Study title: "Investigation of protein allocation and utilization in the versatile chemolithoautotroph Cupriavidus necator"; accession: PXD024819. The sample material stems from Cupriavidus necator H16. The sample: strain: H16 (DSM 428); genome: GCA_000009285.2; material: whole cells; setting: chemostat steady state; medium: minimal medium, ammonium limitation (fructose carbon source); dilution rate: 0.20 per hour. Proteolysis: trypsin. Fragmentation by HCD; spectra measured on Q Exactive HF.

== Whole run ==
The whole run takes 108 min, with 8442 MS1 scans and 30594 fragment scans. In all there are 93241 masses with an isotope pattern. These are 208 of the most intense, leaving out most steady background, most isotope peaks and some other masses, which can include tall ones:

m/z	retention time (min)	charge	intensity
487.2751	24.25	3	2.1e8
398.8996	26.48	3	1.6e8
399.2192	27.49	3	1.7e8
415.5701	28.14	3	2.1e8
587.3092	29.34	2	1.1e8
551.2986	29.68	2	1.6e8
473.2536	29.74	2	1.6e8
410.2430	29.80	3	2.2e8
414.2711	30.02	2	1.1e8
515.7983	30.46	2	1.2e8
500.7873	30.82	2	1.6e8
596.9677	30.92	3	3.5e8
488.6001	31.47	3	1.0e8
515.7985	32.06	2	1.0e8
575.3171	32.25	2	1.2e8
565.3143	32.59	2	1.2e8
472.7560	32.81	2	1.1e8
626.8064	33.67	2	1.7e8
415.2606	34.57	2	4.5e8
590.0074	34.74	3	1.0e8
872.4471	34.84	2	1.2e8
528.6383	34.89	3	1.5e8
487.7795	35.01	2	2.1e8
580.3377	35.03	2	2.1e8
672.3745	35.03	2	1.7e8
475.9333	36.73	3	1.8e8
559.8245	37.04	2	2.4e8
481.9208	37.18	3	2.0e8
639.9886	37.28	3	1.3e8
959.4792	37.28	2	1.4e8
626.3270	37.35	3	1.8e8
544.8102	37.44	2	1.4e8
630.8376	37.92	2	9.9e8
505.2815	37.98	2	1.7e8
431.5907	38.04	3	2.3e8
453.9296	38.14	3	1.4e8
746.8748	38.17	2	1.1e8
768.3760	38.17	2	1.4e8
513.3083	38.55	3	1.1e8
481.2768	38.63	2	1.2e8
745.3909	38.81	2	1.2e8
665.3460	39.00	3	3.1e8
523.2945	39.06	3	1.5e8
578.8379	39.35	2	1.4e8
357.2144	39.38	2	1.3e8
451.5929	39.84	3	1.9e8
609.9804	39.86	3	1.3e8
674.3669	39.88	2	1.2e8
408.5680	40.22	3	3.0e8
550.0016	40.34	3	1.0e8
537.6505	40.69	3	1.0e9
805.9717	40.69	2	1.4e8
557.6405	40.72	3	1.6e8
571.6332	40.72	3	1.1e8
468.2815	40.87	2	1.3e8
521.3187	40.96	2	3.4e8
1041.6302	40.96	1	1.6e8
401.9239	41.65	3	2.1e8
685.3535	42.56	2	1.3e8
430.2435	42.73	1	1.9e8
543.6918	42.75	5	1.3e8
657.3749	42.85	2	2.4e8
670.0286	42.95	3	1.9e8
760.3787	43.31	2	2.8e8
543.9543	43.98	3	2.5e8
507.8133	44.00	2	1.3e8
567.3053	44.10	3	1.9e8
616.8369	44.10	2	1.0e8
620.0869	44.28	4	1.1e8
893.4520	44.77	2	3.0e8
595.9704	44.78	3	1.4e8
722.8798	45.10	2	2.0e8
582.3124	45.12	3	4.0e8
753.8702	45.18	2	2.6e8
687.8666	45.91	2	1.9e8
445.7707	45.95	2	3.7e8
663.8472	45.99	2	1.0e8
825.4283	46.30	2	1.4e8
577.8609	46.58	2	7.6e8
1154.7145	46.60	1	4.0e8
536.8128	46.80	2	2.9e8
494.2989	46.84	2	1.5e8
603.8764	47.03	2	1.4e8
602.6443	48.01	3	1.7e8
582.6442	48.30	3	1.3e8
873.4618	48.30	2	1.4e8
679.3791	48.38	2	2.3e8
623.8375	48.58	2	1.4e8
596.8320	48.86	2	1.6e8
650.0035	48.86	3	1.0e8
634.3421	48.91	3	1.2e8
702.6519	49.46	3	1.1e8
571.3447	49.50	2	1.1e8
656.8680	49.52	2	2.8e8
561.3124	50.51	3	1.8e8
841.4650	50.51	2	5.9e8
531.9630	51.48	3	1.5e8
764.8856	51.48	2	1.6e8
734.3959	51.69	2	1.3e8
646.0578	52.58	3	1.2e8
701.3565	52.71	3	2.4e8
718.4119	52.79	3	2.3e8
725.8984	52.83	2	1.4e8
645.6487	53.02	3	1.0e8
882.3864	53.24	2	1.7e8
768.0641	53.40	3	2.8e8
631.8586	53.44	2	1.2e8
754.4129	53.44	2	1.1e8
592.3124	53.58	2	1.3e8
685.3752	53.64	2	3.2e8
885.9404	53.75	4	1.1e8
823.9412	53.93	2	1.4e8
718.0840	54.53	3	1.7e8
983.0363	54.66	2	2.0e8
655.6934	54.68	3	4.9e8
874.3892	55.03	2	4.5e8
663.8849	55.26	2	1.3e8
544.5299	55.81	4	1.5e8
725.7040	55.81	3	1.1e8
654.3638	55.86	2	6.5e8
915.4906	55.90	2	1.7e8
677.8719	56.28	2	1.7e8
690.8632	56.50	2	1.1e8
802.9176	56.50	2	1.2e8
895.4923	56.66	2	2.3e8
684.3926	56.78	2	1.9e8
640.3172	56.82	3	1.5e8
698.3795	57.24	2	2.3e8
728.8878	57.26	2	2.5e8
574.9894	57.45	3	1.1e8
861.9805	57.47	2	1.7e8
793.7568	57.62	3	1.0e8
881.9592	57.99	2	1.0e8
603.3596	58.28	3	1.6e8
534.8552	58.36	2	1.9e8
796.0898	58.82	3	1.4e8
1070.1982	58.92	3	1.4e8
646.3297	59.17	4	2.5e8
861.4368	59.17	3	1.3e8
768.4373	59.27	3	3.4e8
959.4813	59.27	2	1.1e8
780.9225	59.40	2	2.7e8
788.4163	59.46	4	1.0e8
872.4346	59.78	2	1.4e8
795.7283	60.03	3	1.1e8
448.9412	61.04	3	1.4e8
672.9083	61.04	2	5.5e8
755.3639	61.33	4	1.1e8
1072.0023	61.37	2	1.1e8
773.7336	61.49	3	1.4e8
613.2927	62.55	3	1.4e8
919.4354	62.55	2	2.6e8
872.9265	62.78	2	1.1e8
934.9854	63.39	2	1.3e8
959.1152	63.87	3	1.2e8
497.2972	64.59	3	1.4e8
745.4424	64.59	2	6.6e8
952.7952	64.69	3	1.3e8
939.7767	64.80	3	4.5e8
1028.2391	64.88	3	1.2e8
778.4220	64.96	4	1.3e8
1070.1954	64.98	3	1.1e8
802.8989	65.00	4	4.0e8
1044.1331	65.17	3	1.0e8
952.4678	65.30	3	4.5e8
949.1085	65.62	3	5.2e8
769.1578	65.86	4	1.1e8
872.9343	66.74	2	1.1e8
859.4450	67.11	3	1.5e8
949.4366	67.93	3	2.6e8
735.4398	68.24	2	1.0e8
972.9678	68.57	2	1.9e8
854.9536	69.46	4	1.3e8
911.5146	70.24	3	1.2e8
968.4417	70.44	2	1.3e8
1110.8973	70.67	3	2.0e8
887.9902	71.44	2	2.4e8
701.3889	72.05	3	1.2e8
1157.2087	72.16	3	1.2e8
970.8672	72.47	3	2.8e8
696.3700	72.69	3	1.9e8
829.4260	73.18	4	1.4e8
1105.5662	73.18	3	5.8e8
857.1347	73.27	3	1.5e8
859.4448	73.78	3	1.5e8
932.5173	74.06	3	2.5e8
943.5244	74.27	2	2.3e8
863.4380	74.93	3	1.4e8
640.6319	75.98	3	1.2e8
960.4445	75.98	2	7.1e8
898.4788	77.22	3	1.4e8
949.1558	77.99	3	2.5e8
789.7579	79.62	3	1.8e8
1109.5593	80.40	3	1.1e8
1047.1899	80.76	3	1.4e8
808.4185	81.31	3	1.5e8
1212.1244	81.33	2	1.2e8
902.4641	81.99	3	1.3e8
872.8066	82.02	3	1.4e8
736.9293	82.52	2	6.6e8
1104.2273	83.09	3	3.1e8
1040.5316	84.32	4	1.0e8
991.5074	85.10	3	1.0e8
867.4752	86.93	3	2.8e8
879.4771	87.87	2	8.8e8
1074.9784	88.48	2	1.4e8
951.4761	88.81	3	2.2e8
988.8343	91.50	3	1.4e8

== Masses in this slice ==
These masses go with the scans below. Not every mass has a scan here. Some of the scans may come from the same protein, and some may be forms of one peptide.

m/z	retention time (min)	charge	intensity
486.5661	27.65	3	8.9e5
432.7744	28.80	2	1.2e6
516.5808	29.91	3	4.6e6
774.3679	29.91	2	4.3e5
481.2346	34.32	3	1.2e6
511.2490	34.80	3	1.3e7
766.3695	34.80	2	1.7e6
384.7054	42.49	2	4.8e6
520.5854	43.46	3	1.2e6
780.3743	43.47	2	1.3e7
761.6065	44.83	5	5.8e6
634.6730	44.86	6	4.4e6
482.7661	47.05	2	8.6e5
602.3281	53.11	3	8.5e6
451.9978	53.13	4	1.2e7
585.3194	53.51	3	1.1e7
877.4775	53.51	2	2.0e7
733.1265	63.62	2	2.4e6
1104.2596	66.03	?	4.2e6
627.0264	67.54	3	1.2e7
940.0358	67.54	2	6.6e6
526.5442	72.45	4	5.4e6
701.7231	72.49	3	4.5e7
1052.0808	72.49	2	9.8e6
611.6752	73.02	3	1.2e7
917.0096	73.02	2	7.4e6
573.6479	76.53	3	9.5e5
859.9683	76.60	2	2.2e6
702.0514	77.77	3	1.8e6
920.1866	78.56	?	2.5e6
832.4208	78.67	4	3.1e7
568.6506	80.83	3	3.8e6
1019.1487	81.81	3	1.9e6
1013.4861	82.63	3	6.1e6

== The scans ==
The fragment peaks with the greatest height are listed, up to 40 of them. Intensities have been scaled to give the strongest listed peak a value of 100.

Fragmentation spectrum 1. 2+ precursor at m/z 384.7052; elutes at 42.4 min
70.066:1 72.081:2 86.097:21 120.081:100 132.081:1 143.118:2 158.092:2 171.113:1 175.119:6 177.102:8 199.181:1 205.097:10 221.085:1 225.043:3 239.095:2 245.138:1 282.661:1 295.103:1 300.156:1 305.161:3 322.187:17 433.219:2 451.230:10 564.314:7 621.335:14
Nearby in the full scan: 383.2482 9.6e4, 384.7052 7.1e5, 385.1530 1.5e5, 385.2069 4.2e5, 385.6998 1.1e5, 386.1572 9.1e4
Best hit: no peptide assigned

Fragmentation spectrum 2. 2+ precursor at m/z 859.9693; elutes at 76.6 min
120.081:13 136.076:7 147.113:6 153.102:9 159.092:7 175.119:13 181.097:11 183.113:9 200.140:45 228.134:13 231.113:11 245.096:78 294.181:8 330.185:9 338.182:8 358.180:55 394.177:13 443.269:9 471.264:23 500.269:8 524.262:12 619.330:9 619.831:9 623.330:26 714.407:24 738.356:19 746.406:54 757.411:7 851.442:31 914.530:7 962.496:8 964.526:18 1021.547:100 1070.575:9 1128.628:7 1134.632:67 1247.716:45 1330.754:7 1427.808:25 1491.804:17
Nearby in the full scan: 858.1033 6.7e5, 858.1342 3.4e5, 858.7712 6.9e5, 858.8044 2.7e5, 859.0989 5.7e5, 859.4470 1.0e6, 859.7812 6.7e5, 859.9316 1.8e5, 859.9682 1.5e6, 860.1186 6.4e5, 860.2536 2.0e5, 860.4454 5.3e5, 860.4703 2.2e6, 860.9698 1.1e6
Best hit: NLPM[Oxidation]ILGLLDVWYR (0.99)
Protein: Glucose-6-phosphate isomerase (pgi, Q0K135)
Interpreted peaks:
imm Y: 136.076
imm W: 159.092
y1: 175.119
a2: 200.140
b2: 228.134
int(PM[Oxidation]): 245.096
y2: 338.182
int(LPM[Oxidation]): 358.180
int(LPM[Oxidation]I): 471.264
y3: 524.262
y4: 623.330
y12-CH4SO++: 714.407
y5: 738.356
y12++: 746.406
y6: 851.442
y7: 964.526
y8: 1021.547
y9: 1134.632
y10: 1247.716
y11-CH4SO: 1330.754
y12-CH4SO: 1427.808
y12: 1491.804

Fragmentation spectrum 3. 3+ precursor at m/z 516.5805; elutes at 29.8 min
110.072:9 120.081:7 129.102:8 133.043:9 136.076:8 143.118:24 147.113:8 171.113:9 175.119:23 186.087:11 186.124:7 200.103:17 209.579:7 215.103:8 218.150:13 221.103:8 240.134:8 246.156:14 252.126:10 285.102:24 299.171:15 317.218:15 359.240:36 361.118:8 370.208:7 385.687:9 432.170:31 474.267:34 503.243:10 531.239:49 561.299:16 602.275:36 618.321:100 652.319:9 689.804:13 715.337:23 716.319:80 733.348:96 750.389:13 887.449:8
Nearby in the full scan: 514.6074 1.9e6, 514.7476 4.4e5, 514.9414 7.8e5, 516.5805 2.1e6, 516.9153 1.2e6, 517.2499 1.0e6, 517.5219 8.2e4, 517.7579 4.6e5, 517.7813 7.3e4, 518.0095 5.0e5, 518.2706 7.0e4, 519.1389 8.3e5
Best hit: M[Oxidation]HFVANVDGSDLAR (0.99)
Protein: Glucose-6-phosphate isomerase (pgi, Q0K135)
Interpreted peaks:
imm H: 110.072
imm F: 120.081
int(VA-CO): 143.118
int(VA): 171.113
y1: 175.119
int(AN): 186.087
int(VD): 215.103
b2-CH4SO: 221.103
y2: 246.156
b2: 285.102
y3: 359.240
b3: 432.170
y4: 474.267
a4: 503.243
b4: 531.239
y5: 561.299
b5: 602.275
y6: 618.321
b6-CH4SO: 652.319
y7-H2O: 715.337
b6: 716.319
y7: 733.348

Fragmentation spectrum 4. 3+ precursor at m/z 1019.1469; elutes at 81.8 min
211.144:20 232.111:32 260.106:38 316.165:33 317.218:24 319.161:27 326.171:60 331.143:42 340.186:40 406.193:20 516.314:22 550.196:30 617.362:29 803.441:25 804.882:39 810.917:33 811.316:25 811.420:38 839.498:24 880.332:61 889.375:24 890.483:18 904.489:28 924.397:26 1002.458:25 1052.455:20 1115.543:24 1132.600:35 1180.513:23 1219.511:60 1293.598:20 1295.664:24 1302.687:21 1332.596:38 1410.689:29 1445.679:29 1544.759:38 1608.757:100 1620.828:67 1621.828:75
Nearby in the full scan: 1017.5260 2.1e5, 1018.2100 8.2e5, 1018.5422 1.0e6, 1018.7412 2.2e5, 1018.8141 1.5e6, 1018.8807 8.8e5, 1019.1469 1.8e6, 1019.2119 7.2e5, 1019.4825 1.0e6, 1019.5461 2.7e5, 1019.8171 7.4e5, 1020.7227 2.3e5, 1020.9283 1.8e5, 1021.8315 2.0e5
Best hit: C[Carbamidomethyl]VAPYC[Carbamidomethyl]EPLELLPAFLQQLEM[Oxidation]ESN[Deamidated]GK as its M+2 isotope (0.50)
Protein: Glucose-6-phosphate isomerase (pgi, Q0K135), if the peptide is right
Interpreted peaks:
int(PL): 211.144
a2: 232.111
b2: 260.106
int(PAF): 316.165
y3: 319.161
b3: 331.143
int(EPL): 340.186
y4: 406.193
int(PYC[Carbamidomethyl]E): 550.196
y14++: 804.882
y7: 811.316
b7: 880.332
y8: 924.397
y9: 1052.455
y10: 1180.513
b10: 1219.511
y11: 1293.598
b11: 1332.596
b12: 1445.679
y14-CH4SO: 1544.759
y14: 1608.757

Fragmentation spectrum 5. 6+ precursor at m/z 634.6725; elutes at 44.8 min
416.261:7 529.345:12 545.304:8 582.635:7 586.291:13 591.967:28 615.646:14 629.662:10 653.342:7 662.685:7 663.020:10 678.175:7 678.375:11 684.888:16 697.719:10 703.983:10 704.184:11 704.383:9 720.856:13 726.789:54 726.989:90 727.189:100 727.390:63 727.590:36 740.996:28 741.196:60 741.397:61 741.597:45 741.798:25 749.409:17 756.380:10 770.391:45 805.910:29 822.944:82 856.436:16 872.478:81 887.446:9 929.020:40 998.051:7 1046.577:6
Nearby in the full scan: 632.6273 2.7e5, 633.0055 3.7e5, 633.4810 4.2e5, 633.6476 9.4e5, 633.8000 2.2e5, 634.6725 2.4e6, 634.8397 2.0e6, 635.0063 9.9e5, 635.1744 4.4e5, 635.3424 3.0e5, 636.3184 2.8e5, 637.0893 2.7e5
Best hit: TADEVRAEGVRDEALVPHLVFEGNRPSNTLLLQR as its M+1 isotope (0.60)
Protein: Glucose-6-phosphate isomerase (pgi, Q0K135), if the peptide is right
Interpreted peaks:
y3: 416.261
y4: 529.345
y12++: 684.888
y18+++: 697.719
y13++: 749.409
y14++: 822.944
b16++: 856.436
y15++: 872.478
y16++: 929.020

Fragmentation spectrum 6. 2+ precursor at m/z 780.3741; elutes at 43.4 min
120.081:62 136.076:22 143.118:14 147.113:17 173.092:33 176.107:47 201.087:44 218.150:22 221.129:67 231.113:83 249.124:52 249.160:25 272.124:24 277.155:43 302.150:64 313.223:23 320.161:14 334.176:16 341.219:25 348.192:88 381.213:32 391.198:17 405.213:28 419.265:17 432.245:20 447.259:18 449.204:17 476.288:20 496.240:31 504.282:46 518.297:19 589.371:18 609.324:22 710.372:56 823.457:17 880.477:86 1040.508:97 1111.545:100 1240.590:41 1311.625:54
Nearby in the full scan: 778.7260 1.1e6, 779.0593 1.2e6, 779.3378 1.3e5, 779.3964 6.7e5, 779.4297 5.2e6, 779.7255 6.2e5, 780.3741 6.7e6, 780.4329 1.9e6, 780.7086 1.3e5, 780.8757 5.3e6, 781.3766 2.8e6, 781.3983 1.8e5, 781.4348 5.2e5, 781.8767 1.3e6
Best hit: FTAEAC[Carbamidomethyl]GLTLDYAK (0.99)
Protein: Glucose-6-phosphate isomerase (pgi, Q0K135)
Interpreted peaks:
imm F: 120.081
imm Y: 136.076
y1: 147.113
int(TA): 173.092
int(AE): 201.087
y2: 218.150
a2: 221.129
b2-H2O: 231.113
b2: 249.124
int(AEA): 272.124
b3-H2O: 302.150
b3: 320.161
y3: 381.213
b4: 449.204
y4: 496.240
y5: 609.324
y6: 710.372
y7: 823.457
y8: 880.477
y9: 1040.508
y10: 1111.545
y11: 1240.590
y12: 1311.625

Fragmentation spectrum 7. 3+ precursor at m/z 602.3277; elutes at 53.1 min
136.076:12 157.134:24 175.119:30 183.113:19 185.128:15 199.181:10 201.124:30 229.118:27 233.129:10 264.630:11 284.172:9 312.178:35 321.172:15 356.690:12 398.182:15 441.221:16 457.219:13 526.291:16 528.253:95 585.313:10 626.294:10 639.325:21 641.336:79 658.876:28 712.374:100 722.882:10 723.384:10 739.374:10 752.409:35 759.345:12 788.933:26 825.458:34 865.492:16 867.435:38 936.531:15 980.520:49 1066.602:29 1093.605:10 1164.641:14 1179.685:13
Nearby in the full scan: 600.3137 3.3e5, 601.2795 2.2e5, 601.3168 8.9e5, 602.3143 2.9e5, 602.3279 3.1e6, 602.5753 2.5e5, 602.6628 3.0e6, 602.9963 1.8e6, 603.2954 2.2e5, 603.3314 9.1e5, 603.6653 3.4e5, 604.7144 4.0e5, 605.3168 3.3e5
Best hit: LDPYHLGALLALSEHR (0.99)
Protein: Glucose-6-phosphate isomerase (pgi, Q0K135)
Interpreted peaks:
imm Y: 136.076
int(AL-CO): 157.134
y1: 175.119
int(AL): 185.128
a2: 201.124
b2: 229.118
y4++: 264.630
y2: 312.178
y5++: 321.172
y6++: 356.690
int(PYH): 398.182
y3: 441.221
y14+++: 526.291
y4: 528.253
b5: 626.294
int(PYHLGA): 639.325
y5: 641.336
y12++: 658.876
y6: 712.374
b6: 739.374
y14++: 788.933
y7: 825.458
b8: 867.435
b9: 980.520
y10: 1066.602
b10: 1093.605
b11: 1164.641
y11: 1179.685

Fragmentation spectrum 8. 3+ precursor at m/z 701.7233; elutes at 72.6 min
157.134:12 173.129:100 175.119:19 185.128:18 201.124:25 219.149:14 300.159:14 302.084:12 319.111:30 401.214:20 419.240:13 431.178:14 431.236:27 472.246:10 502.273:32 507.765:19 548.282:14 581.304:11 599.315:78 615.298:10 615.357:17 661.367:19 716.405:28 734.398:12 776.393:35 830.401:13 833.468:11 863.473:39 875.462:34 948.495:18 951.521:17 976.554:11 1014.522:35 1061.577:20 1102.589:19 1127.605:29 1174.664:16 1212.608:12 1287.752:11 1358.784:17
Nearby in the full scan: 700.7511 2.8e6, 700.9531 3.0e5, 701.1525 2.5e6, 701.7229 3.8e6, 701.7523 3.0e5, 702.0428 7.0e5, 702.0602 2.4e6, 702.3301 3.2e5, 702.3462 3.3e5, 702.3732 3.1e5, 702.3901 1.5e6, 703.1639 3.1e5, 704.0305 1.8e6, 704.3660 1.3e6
Best hit: NRITDETLALLFTLAGQAR (0.99)
Protein: Glucose-6-phosphate isomerase (pgi, Q0K135)
Interpreted peaks:
y1: 175.119
y4: 431.236
b8++: 472.246
y5: 502.273
b9++: 507.765
y6: 615.357
y7: 716.405
b7: 830.401
y8: 863.473
y9: 976.554
b9: 1014.522
b10: 1127.605

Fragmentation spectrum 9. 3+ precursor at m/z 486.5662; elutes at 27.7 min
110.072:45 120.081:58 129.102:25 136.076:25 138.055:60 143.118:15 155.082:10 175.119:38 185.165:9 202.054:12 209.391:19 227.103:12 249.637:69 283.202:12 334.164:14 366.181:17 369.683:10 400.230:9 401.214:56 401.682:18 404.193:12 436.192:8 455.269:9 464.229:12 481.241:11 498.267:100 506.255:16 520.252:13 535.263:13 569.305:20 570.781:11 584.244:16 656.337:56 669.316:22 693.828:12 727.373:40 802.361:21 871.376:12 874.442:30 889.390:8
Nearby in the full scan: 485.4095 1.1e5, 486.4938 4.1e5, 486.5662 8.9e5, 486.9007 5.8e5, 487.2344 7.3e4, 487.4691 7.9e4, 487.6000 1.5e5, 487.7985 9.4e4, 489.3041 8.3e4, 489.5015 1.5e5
Best hit: AM[Oxidation]DLHFASAPPER (0.99)
Protein: Glucose-6-phosphate isomerase (pgi, Q0K135)
Interpreted peaks:
imm H: 110.072
imm F: 120.081
b2-CH4SO: 155.082
y1: 175.119
int(PE): 227.103
y4++: 249.637
y3: 401.214
b7++: 401.682
b8-H2O++: 436.192
y4-NH3: 481.241
y4: 498.267
y9++: 506.255
b5-CH4SO: 520.252
y5: 569.305
y6: 656.337
y12++: 693.828
y7: 727.373
b7: 802.361
b8-H2O: 871.376
y8: 874.442
b8: 889.390

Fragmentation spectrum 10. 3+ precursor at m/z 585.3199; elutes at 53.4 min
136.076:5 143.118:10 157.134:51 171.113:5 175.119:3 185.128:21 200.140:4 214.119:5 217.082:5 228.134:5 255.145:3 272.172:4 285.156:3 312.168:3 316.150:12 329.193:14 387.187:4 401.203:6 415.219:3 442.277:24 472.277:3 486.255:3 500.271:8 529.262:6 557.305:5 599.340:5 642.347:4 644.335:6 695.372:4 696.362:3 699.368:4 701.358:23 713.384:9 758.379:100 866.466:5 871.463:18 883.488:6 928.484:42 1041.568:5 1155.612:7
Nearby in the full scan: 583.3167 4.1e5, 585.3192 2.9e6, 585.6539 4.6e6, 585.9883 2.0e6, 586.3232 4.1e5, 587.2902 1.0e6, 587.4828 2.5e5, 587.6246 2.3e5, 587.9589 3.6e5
Best hit: AITDVVNIGIGGSDLGPR (0.99)
Protein: Glucose-6-phosphate isomerase (pgi, Q0K135)
Interpreted peaks:
int(IG-CO): 143.118
a2: 157.134
int(IG): 171.113
y1: 175.119
b2: 185.128
int(NI-CO): 200.140
int(VN): 214.119
int(TD): 217.082
int(NI): 228.134
y2-NH3: 255.145
y2: 272.172
int(NIG): 285.156
y3-NH3: 312.168
int(TDV): 316.150
y3: 329.193
b4: 401.203
int(TDVV): 415.219
y4: 442.277
a5: 472.277
b5: 500.271
y5: 557.305
b6: 599.340
y6: 644.335
b7-H2O: 695.372
b7-NH3: 696.362
y7: 701.358
b7: 713.384
y8: 758.379
b9-NH3: 866.466
y9: 871.463
b9: 883.488
y10: 928.484
y11: 1041.568
y12: 1155.612

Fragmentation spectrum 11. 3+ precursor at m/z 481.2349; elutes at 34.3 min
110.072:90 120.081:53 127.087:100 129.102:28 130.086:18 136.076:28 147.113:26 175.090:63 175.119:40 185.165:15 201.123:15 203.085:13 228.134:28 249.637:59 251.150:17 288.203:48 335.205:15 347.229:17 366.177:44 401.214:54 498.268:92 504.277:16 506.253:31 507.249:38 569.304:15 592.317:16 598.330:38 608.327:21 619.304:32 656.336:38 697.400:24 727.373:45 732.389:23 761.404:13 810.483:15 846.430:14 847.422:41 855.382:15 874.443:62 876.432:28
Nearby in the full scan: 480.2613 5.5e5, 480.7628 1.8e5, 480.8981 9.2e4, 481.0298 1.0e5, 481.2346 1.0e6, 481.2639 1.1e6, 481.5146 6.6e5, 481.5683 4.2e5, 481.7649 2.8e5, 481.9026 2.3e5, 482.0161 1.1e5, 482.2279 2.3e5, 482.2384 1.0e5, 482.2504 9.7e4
Compared with scan 9, the neutral mass is about 15.99 Da lighter. The peaks in common include scan 9's y3, y4, y4++, y5, y6, y7, y8 and y9++.
Best hit: AMDLHFASAPPER (0.99)
Protein: Glucose-6-phosphate isomerase (pgi, Q0K135)
Interpreted peaks:
imm H: 110.072
imm F: 120.081
a2: 175.090
y1: 175.119
b2: 203.085
y4++: 249.637
int(LH): 251.150
int(DLH): 366.177
y3: 401.214
y4: 498.268
y9++: 506.253
y5: 569.304
y6: 656.336
y7: 727.373
b8-H2O: 855.382
y8: 874.443
Probable second peptide in the scan: INIDTDIR, charge 2, m/z 480.26; its peaks: b2 228.134, y2 288.203, y4 504.277, y5 619.304, y6 732.389, y7 846.430

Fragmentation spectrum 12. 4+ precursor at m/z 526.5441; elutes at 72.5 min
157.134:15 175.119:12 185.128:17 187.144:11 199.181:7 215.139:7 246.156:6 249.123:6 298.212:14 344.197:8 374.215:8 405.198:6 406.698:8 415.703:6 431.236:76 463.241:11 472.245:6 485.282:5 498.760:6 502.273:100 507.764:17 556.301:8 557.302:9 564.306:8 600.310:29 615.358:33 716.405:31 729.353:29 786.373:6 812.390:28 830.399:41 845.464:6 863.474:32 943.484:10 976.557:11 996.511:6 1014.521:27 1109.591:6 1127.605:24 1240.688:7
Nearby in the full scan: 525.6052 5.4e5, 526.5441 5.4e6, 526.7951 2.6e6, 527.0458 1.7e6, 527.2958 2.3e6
The same neutral mass as scan 8, in a different charge state and at about the same time. The peaks in common include scan 8's b10, y1, y4, y5, y6, y7, y8 and y9.
Best hit: NRITDETLALLFTLAGQAR (0.99)
Protein: Glucose-6-phosphate isomerase (pgi, Q0K135)
Interpreted peaks:
int(LA-CO): 157.134
y1: 175.119
int(LA): 185.128
int(IT-CO): 187.144
int(IT): 215.139
y2: 246.156
int(FT): 249.123
int(LAL): 298.212
y3: 374.215
b7-H2O++: 406.698
b7++: 415.703
y4: 431.236
b8-H2O++: 463.241
b8++: 472.245
b4: 485.282
b9-H2O++: 498.760
y5: 502.273
b9++: 507.764
b10++: 564.306
b5: 600.310
y6: 615.358
y7: 716.405
b6: 729.353
b7-H2O: 812.390
b7: 830.399
y8-H2O: 845.464
y8: 863.474
b8: 943.484
y9: 976.557
b9-H2O: 996.511
b9: 1014.521
b10-H2O: 1109.591
b10: 1127.605
b11: 1240.688

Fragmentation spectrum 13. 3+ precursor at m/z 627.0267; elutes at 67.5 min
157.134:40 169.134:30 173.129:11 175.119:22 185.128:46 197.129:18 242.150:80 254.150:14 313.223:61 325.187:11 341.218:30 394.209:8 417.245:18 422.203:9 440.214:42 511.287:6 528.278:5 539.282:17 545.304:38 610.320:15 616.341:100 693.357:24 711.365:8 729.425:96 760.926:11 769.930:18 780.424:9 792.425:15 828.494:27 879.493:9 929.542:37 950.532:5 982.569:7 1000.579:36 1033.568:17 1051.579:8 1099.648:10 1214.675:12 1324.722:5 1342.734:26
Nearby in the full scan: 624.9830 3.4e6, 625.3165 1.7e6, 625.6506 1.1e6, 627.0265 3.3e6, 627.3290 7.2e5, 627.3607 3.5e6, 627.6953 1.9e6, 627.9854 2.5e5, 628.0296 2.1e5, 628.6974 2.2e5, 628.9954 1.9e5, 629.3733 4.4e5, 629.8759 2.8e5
Best hit: ALGVPVGADVATVLAQIER (0.99)
Protein: Glucose-6-phosphate isomerase (pgi, Q0K135)
Interpreted peaks:
a2: 157.134
int(VP-CO): 169.134
y1: 175.119
b2: 185.128
int(VP): 197.129
b3: 242.150
int(GVP): 254.150
a4: 313.223
int(PVGA): 325.187
b4: 341.218
y3: 417.245
int(PVGAD): 440.214
y4-NH3: 528.278
int(PVGADV): 539.282
y4: 545.304
y5: 616.341
y6: 729.425
y15-H2O++: 760.926
y15++: 769.930
b9: 780.424
y7: 828.494
b10: 879.493
y8: 929.542
b11: 950.532
y9-H2O: 982.569
y9: 1000.579
b12-H2O: 1033.568
b12: 1051.579
y10: 1099.648
y11: 1214.675
y13-H2O: 1324.722
y13: 1342.734

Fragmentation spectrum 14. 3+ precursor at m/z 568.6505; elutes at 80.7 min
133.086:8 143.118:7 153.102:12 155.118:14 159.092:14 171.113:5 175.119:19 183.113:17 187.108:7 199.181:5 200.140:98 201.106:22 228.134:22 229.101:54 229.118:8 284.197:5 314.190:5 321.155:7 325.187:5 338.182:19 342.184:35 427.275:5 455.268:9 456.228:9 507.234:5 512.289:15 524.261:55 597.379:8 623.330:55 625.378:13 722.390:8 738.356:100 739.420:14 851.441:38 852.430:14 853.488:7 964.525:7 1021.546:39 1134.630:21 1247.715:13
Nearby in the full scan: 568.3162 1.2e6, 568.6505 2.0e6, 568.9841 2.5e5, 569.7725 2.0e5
Best hit: NLPMILGLLDVWYR as its M+1 isotope (0.99)
Protein: Glucose-6-phosphate isomerase (pgi, Q0K135)
Interpreted peaks:
int(LG-CO): 143.118
imm W: 159.092
int(LG): 171.113
y1: 175.119
a2: 200.140
int(PM-CO): 201.106
b2: 228.134
int(PM): 229.101
int(LD): 229.118
int(ILG): 284.197
y2-NH3: 321.155
b3: 325.187
y2: 338.182
int(LPM): 342.184
int(LPMI): 455.268
b4: 456.228
y3-NH3: 507.234
int(PMILG): 512.289
y3: 524.261
y4: 623.330
int(PMILGL): 625.378
b7-NH3: 722.390
y5: 738.356
b7: 739.420
y6: 851.441
y7: 964.525
y8: 1021.546
y9: 1134.630
y10: 1247.715

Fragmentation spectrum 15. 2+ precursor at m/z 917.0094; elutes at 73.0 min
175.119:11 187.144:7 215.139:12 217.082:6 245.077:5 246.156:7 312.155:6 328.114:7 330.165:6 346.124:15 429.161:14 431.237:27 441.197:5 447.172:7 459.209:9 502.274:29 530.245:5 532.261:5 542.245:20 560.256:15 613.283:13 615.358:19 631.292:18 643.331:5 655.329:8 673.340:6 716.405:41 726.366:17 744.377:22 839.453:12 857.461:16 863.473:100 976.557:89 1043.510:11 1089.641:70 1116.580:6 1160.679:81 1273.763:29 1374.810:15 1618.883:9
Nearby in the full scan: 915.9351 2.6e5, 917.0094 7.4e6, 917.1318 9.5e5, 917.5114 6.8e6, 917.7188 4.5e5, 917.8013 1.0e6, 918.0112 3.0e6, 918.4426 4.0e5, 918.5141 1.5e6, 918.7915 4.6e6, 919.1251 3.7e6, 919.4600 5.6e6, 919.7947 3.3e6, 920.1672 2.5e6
Against scan 12, the neutral mass is about 270.14 Da lighter. The peaks in common include scan 12's y1, y2, y4, y5, y6, y7, y8 and y9. Shifted by that mass: that scan's b4 to 215.139 (b2 here), b5 to 330.165 (b3 here), b6 to 459.209 (b4 here), b7 to 560.256 (b5 here), b8 to 673.340 (b6 here).
Best hit: ITDETLALLFTLAGQAR (0.99)
Protein: Glucose-6-phosphate isomerase (pgi, Q0K135)
Interpreted peaks:
y1: 175.119
a2: 187.144
b2: 215.139
int(TD): 217.082
int(DE): 245.077
y2: 246.156
b3-H2O: 312.155
int(TDE-H2O): 328.114
b3: 330.165
int(TDE): 346.124
y4: 431.237
b4-H2O: 441.197
int(TDET): 447.172
b4: 459.209
y5: 502.274
a5: 532.261
b5-H2O: 542.245
b5: 560.256
y6: 615.358
b6-H2O: 655.329
b6: 673.340
y7: 716.405
b7-H2O: 726.366
b7: 744.377
b8-H2O: 839.453
b8: 857.461
y8: 863.473
y9: 976.557
y10: 1089.641
y11: 1160.679
y12: 1273.763
y13: 1374.810
y15: 1618.883

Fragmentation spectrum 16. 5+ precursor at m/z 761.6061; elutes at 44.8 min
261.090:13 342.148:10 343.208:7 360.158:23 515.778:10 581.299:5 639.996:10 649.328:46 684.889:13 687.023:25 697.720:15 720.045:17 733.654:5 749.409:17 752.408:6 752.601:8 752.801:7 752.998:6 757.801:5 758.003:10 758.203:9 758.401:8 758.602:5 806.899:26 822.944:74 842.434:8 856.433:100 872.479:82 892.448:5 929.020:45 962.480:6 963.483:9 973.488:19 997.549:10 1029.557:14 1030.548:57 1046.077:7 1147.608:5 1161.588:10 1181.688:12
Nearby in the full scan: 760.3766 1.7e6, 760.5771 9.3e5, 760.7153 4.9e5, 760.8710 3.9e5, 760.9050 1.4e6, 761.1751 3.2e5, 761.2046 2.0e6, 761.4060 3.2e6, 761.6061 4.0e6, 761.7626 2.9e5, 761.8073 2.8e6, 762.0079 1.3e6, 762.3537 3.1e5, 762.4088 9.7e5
Best hit: TADEVRAEGVRDEALVPHLVFEGNRPSNTLLLQR as its M+2 isotope (0.60)
Protein: Glucose-6-phosphate isomerase (pgi, Q0K135), if the peptide is right
Interpreted peaks:
b18+++: 649.328
y12++: 684.889
b19+++: 687.023
y18+++: 697.720
b20+++: 720.045
y13++: 749.409
parent-NH3^5: 757.801
parent-NH3^5 M+1: 758.003
parent-NH3^5 M+2: 758.203
parent-NH3^5 M+3: 758.401
b15++: 806.899
y14++: 822.944
b16++: 856.433
y15++: 872.479
y16++: 929.020
b18++: 973.488
y17++: 997.549
y18++: 1046.077

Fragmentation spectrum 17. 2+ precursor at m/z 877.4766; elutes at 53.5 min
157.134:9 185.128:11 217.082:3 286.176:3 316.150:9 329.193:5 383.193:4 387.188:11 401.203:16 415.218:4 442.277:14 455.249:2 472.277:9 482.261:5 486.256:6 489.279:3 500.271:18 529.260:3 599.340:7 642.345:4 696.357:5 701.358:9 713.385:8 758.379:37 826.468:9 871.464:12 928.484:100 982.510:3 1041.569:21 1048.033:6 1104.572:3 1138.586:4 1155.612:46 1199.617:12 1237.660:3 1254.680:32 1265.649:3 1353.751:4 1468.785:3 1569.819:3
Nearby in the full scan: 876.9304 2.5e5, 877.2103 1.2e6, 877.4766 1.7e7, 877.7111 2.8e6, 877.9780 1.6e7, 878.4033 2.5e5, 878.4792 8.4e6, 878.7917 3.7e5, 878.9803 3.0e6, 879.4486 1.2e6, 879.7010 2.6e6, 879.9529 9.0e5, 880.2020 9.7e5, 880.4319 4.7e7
Same neutral mass as scan 10, at another charge and at about the same time. Shared peaks include scan 10's y3, y4, y7, y8, y9, y10, y11 and y12.
Best hit: AITDVVNIGIGGSDLGPR (0.99)
Protein: Glucose-6-phosphate isomerase (pgi, Q0K135)
Interpreted peaks:
a2: 157.134
b2: 185.128
int(TD): 217.082
b3: 286.176
int(TDV): 316.150
y3: 329.193
b4-H2O: 383.193
b4: 401.203
int(TDVV): 415.218
y4: 442.277
a5: 472.277
b5-H2O: 482.261
b5: 500.271
b6: 599.340
b7-NH3: 696.357
y7: 701.358
b7: 713.385
y8: 758.379
b8: 826.468
y9: 871.464
y10: 928.484
y11: 1041.569
y12-NH3: 1138.586
y12: 1155.612
y13-NH3: 1237.660
y13: 1254.680
y14: 1353.751
y15: 1468.785
y16: 1569.819

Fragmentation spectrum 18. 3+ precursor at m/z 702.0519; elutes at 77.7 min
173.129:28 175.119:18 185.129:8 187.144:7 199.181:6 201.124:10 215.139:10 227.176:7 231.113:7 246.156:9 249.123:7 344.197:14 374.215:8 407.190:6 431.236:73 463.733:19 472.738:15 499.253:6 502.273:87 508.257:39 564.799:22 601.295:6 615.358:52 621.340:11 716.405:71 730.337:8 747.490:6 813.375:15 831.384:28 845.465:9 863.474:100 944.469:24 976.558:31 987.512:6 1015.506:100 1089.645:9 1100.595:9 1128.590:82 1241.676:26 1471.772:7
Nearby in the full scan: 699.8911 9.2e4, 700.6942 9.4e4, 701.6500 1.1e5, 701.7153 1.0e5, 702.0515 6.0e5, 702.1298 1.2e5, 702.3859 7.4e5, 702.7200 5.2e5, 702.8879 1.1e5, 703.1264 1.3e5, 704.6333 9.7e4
Compared with scan 8, this peptide measures about 0.99 Da heavier. Shared peaks include scan 8's y1, y4, y5, y6, y7, y8 and y9. Moved by the same mass, divided by the ion's charge: scan 8's b7 to 831.384, b8++ to 472.738, b9 to 1015.506, b9++ to 508.257, b10 to 1128.590.
Best hit: N[Deamidated]RITDETLALLFTLAGQAR (0.95)
Protein: Glucose-6-phosphate isomerase (pgi, Q0K135)
Interpreted peaks:
y1: 175.119
int(LA): 185.129
int(IT-CO): 187.144
int(LL-CO): 199.181
int(IT): 215.139
int(LL): 227.176
int(FT-H2O): 231.113
y2: 246.156
int(FT): 249.123
y3: 374.215
b7-H2O++: 407.190
y4: 431.236
b8-H2O++: 463.733
b8++: 472.738
b9-H2O++: 499.253
y5: 502.273
b9++: 508.257
b10++: 564.799
b5: 601.295
y6: 615.358
b11++: 621.340
y7: 716.405
b6: 730.337
b7-H2O: 813.375
b7: 831.384
y8-H2O: 845.465
y8: 863.474
b8: 944.469
y9: 976.558
a9: 987.512
b9: 1015.506
y10: 1089.645
a10: 1100.595
b10: 1128.590
b11: 1241.676
b13-H2O: 1471.772

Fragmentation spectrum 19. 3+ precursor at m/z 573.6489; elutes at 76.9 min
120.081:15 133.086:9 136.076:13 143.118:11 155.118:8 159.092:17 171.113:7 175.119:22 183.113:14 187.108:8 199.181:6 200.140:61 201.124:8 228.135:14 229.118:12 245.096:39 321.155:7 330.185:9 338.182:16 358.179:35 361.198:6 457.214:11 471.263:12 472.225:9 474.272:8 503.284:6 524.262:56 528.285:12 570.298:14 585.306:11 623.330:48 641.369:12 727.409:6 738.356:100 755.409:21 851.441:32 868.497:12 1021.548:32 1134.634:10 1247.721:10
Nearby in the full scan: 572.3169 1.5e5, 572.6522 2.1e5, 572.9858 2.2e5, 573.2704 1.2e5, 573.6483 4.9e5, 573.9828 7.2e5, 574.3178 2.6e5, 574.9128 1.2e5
The same neutral mass as scan 2, in a different charge state and at about the same time. Recurring here: that scan's y2, y3, y4, y5, y6, y8, y9 and y10.
Best hit: NLPM[Oxidation]ILGLLDVWYR (0.99)
Protein: Glucose-6-phosphate isomerase (pgi, Q0K135)
Interpreted peaks:
imm Y: 136.076
int(LG-CO): 143.118
imm W: 159.092
int(LG): 171.113
y1: 175.119
a2: 200.140
int(LD-CO): 201.124
b2: 228.135
int(LD): 229.118
int(PM[Oxidation]): 245.096
y2-NH3: 321.155
y2: 338.182
int(LPM[Oxidation]): 358.179
int(LPM[Oxidation]I): 471.263
b4: 472.225
y3: 524.262
int(PM[Oxidation]ILG): 528.285
b5: 585.306
y4: 623.330
int(PM[Oxidation]ILGL): 641.369
y5: 738.356
b7: 755.409
y6: 851.441
b8: 868.497
y8: 1021.548
y9: 1134.634
y10: 1247.721

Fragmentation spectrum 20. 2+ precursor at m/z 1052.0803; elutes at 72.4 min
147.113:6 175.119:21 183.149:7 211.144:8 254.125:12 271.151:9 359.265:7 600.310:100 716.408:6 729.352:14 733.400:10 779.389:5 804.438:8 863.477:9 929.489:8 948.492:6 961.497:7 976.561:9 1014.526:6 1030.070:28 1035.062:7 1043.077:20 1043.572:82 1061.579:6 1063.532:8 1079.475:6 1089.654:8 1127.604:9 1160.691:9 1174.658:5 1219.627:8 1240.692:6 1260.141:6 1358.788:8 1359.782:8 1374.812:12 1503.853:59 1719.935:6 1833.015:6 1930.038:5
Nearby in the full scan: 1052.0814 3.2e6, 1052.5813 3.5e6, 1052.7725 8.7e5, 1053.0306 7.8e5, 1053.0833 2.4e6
The same neutral mass as scan 12, in a different charge state and at about the same time. Recurring here: that scan's b6, b9, b10, b11, y1, y7, y8 and y9.
Best hit: NRITDETLALLFTLAGQAR (0.99)
Protein: Glucose-6-phosphate isomerase (pgi, Q0K135)
Interpreted peaks:
y1: 175.119
b2-NH3: 254.125
b2: 271.151
b5: 600.310
y7: 716.408
b6: 729.352
y8: 863.477
y9: 976.561
b9: 1014.526
parent-H2O++: 1043.077
parent-NH3++: 1043.572
y10: 1089.654
b10: 1127.604
y11: 1160.691
b11: 1240.692
y13: 1374.812
y14: 1503.853
y16: 1719.935
y17: 1833.015

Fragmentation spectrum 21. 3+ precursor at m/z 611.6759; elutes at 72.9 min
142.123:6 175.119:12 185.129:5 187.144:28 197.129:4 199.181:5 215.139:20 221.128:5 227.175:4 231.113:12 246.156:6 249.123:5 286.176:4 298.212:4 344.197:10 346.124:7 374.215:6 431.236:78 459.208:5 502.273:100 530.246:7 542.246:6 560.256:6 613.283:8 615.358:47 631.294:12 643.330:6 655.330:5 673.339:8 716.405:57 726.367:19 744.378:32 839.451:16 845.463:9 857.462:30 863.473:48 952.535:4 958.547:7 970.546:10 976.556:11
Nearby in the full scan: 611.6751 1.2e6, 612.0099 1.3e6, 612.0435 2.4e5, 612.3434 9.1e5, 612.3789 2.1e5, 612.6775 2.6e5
Same neutral mass as scan 15, in a different charge state and at about the same time. Recurring here: that scan's y1, y2, y4, y5, y6, y7, y8 and y9.
Best hit: ITDETLALLFTLAGQAR (0.99)
Protein: Glucose-6-phosphate isomerase (pgi, Q0K135)
Interpreted peaks:
y1: 175.119
int(LA): 185.129
a2: 187.144
b2-H2O: 197.129
int(LL-CO): 199.181
b2: 215.139
int(FT-CO): 221.128
int(LL): 227.175
int(FT-H2O): 231.113
y2: 246.156
int(FT): 249.123
int(TLA): 286.176
int(LAL): 298.212
int(TDE): 346.124
y3: 374.215
y4: 431.236
b4: 459.208
y5: 502.273
b5-H2O: 542.246
b5: 560.256
y6: 615.358
b6-H2O: 655.330
b6: 673.339
y7: 716.405
b7-H2O: 726.367
b7: 744.378
b8-H2O: 839.451
y8-H2O: 845.463
b8: 857.462
y8: 863.473
b9-H2O: 952.535
y9-H2O: 958.547
b9: 970.546
y9: 976.556

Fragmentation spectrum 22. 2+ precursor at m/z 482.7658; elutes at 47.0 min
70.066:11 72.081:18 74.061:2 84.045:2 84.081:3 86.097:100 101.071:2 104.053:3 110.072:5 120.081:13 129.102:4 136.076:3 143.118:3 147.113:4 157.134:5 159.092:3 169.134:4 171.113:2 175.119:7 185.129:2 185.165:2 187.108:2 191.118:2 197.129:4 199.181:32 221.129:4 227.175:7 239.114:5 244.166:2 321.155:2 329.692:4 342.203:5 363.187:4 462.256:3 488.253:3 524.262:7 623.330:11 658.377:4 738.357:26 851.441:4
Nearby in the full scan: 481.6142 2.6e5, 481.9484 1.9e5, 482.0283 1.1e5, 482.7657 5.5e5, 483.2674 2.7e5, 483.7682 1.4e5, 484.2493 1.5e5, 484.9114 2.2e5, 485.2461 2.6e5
Compared with scan 2, this peptide measures about 754.41 Da lighter. Recurring here: that scan's y1, y3, y4, y5 and y6.
Best hit: LLDVWYR (0.98)
Protein: Glucose-6-phosphate isomerase (pgi, Q0K135)
Interpreted peaks:
imm V: 72.081
imm L/I: 86.097
imm Y: 136.076
imm W: 159.092
y1: 175.119
a2: 199.181
b2: 227.175
y2-NH3: 321.155
b3: 342.203
y3: 524.262
y4: 623.330
y5: 738.357
y6: 851.441

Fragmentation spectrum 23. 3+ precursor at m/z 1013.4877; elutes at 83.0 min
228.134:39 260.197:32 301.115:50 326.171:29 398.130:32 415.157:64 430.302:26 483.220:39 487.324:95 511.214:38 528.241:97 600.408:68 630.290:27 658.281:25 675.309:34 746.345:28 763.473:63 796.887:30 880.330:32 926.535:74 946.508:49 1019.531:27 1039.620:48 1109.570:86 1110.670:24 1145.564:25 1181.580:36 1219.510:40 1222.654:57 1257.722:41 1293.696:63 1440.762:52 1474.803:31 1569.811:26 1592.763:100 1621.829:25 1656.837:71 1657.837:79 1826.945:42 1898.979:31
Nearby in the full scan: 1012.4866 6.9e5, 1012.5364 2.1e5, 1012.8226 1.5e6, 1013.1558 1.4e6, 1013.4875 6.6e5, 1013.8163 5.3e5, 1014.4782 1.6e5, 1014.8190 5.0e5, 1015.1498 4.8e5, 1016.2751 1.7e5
Best hit: unassigned

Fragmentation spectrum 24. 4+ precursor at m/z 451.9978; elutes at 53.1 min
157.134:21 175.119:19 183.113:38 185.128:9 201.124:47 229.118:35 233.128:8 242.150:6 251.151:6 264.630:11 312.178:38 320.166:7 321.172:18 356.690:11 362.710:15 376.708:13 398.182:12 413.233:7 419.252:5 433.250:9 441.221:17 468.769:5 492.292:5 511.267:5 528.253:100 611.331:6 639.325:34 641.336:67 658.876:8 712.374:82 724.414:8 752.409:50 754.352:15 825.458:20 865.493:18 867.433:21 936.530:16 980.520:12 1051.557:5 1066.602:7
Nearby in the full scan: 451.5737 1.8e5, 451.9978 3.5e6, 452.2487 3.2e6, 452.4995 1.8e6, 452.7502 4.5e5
Same neutral mass as scan 7, in a different charge state and at about the same time. Recurring here: that scan's y4++, y5, y5++, y6, y6++, y7, y10 and y12++.
Best hit: LDPYHLGALLALSEHR (0.99)
Protein: Glucose-6-phosphate isomerase (pgi, Q0K135)
Interpreted peaks:
int(AL-CO): 157.134
y1: 175.119
int(AL): 185.128
a2: 201.124
b2: 229.118
int(LGA): 242.150
int(HL): 251.151
y4++: 264.630
y2: 312.178
y5++: 321.172
y6++: 356.690
int(PYH): 398.182
y7++: 413.233
y3: 441.221
int(PYHL): 511.267
y4: 528.253
int(PYHLGA): 639.325
y5: 641.336
y12++: 658.876
y6: 712.374
y7: 825.458
b8: 867.433
b9: 980.520
y10: 1066.602

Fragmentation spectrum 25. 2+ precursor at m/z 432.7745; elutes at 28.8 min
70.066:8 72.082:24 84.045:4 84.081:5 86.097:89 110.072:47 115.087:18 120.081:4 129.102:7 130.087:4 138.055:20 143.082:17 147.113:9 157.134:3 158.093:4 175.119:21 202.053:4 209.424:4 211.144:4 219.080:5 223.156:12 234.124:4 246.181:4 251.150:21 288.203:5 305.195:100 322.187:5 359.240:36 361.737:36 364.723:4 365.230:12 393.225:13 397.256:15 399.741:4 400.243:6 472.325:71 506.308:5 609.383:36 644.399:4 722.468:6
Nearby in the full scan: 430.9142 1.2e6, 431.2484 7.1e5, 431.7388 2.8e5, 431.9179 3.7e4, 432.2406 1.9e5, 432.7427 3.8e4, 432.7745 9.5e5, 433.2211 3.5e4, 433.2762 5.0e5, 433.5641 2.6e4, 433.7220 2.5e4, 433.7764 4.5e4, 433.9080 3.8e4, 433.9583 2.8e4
Best hit: AALHIALR (0.99)
Protein: Glucose-6-phosphate isomerase (pgi, Q0K135)
Interpreted peaks:
imm L/I: 86.097
imm H: 110.072
a2: 115.087
b2: 143.082
y1-NH3: 158.093
y1: 175.119
int(LH-CO): 223.156
int(LH): 251.150
y2: 288.203
y5++: 305.195
int(ALH): 322.187
y3: 359.240
y6++: 361.737
a4: 365.230
b4: 393.225
y7++: 397.256
y4: 472.325
b5: 506.308
y5: 609.383
y6: 722.468

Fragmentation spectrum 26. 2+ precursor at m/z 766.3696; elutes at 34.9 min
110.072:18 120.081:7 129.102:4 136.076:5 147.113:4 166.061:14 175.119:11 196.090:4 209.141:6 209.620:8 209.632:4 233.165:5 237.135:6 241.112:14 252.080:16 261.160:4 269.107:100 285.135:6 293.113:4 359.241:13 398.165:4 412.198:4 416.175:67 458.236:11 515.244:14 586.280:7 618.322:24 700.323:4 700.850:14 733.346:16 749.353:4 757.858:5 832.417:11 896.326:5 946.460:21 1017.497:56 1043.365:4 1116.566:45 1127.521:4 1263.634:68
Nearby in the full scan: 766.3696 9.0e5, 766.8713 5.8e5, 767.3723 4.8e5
Against scan 3, the neutral mass is about 16.00 Da lighter. Shared peaks include scan 3's y1, y3, y6 and y7. Moved by the same mass: scan 3's b2 to 269.107, b3 to 416.175, b4 to 515.244, b5 to 586.280, b6 to 700.323.
Best hit: MHFVANVDGSDLAR (0.99)
Protein: Glucose-6-phosphate isomerase (pgi, Q0K135)
Interpreted peaks:
imm H: 110.072
imm F: 120.081
y1: 175.119
a2: 241.112
b2: 269.107
int(HF): 285.135
y3: 359.241
b3-H2O: 398.165
b3: 416.175
b4: 515.244
b5: 586.280
y6: 618.322
b6: 700.323
y13++: 700.850
y7: 733.346
parent-NH3++: 757.858
y8: 832.417
y9: 946.460
y10: 1017.497
y11: 1116.566
y12: 1263.634

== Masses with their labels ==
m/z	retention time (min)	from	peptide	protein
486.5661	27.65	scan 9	AM[Oxidation]DLHFASAPPER	pgi
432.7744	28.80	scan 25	AALHIALR	pgi
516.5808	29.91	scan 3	M[Oxidation]HFVANVDGSDLAR	pgi
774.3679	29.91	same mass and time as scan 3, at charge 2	M[Oxidation]HFVANVDGSDLAR	pgi
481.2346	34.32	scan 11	AMDLHFASAPPER	pgi
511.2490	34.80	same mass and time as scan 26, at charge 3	MHFVANVDGSDLAR	pgi
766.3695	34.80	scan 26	MHFVANVDGSDLAR	pgi
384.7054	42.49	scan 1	unassigned	-
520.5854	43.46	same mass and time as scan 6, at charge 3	FTAEAC[Carbamidomethyl]GLTLDYAK	pgi
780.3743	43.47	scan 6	FTAEAC[Carbamidomethyl]GLTLDYAK	pgi
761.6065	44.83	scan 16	TADEVRAEGVRDEALVPHLVFEGNRPSNTLLLQR as its M+2 isotope (uncertain)	pgi, if the peptide is right
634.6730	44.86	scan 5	TADEVRAEGVRDEALVPHLVFEGNRPSNTLLLQR as its M+1 isotope (uncertain)	pgi, if the peptide is right
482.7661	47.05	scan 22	LLDVWYR	pgi
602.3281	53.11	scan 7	LDPYHLGALLALSEHR	pgi
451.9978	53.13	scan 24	LDPYHLGALLALSEHR	pgi
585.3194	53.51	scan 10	AITDVVNIGIGGSDLGPR	pgi
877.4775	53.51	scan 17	AITDVVNIGIGGSDLGPR	pgi
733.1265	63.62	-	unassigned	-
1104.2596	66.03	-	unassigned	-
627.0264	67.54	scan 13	ALGVPVGADVATVLAQIER	pgi
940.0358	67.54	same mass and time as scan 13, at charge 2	ALGVPVGADVATVLAQIER	pgi
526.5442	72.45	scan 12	NRITDETLALLFTLAGQAR	pgi
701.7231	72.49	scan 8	NRITDETLALLFTLAGQAR	pgi
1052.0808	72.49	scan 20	NRITDETLALLFTLAGQAR	pgi
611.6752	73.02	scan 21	ITDETLALLFTLAGQAR	pgi
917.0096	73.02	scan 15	ITDETLALLFTLAGQAR	pgi
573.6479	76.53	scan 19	NLPM[Oxidation]ILGLLDVWYR	pgi
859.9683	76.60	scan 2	NLPM[Oxidation]ILGLLDVWYR	pgi
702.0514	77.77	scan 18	N[Deamidated]RITDETLALLFTLAGQAR	pgi
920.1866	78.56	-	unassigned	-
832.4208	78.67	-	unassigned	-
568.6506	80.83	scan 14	NLPMILGLLDVWYR as its M+1 isotope	pgi
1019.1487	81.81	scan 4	C[Carbamidomethyl]VAPYC[Carbamidomethyl]EPLELLPAFLQQLEM[Oxidation]ESN[Deamidated]GK as its M+2 isotope (uncertain)	pgi, if the peptide is right
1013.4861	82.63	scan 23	unassigned	-

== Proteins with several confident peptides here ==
- Scans 2, 3, 6, 7, 8, 9, 10, 11, 12, 13, 14, 15, 17, 18, 19, 20, 21, 22, 24, 25 and 26: 11 peptides of Glucose-6-phosphate isomerase (pgi, Q0K135). These scans cover residues 39-71, 92-99, 108-126, 143-160, 176-189, 297-323 and 468-483 of its 544 residues. Scans 4, 5 and 16 may belong here too.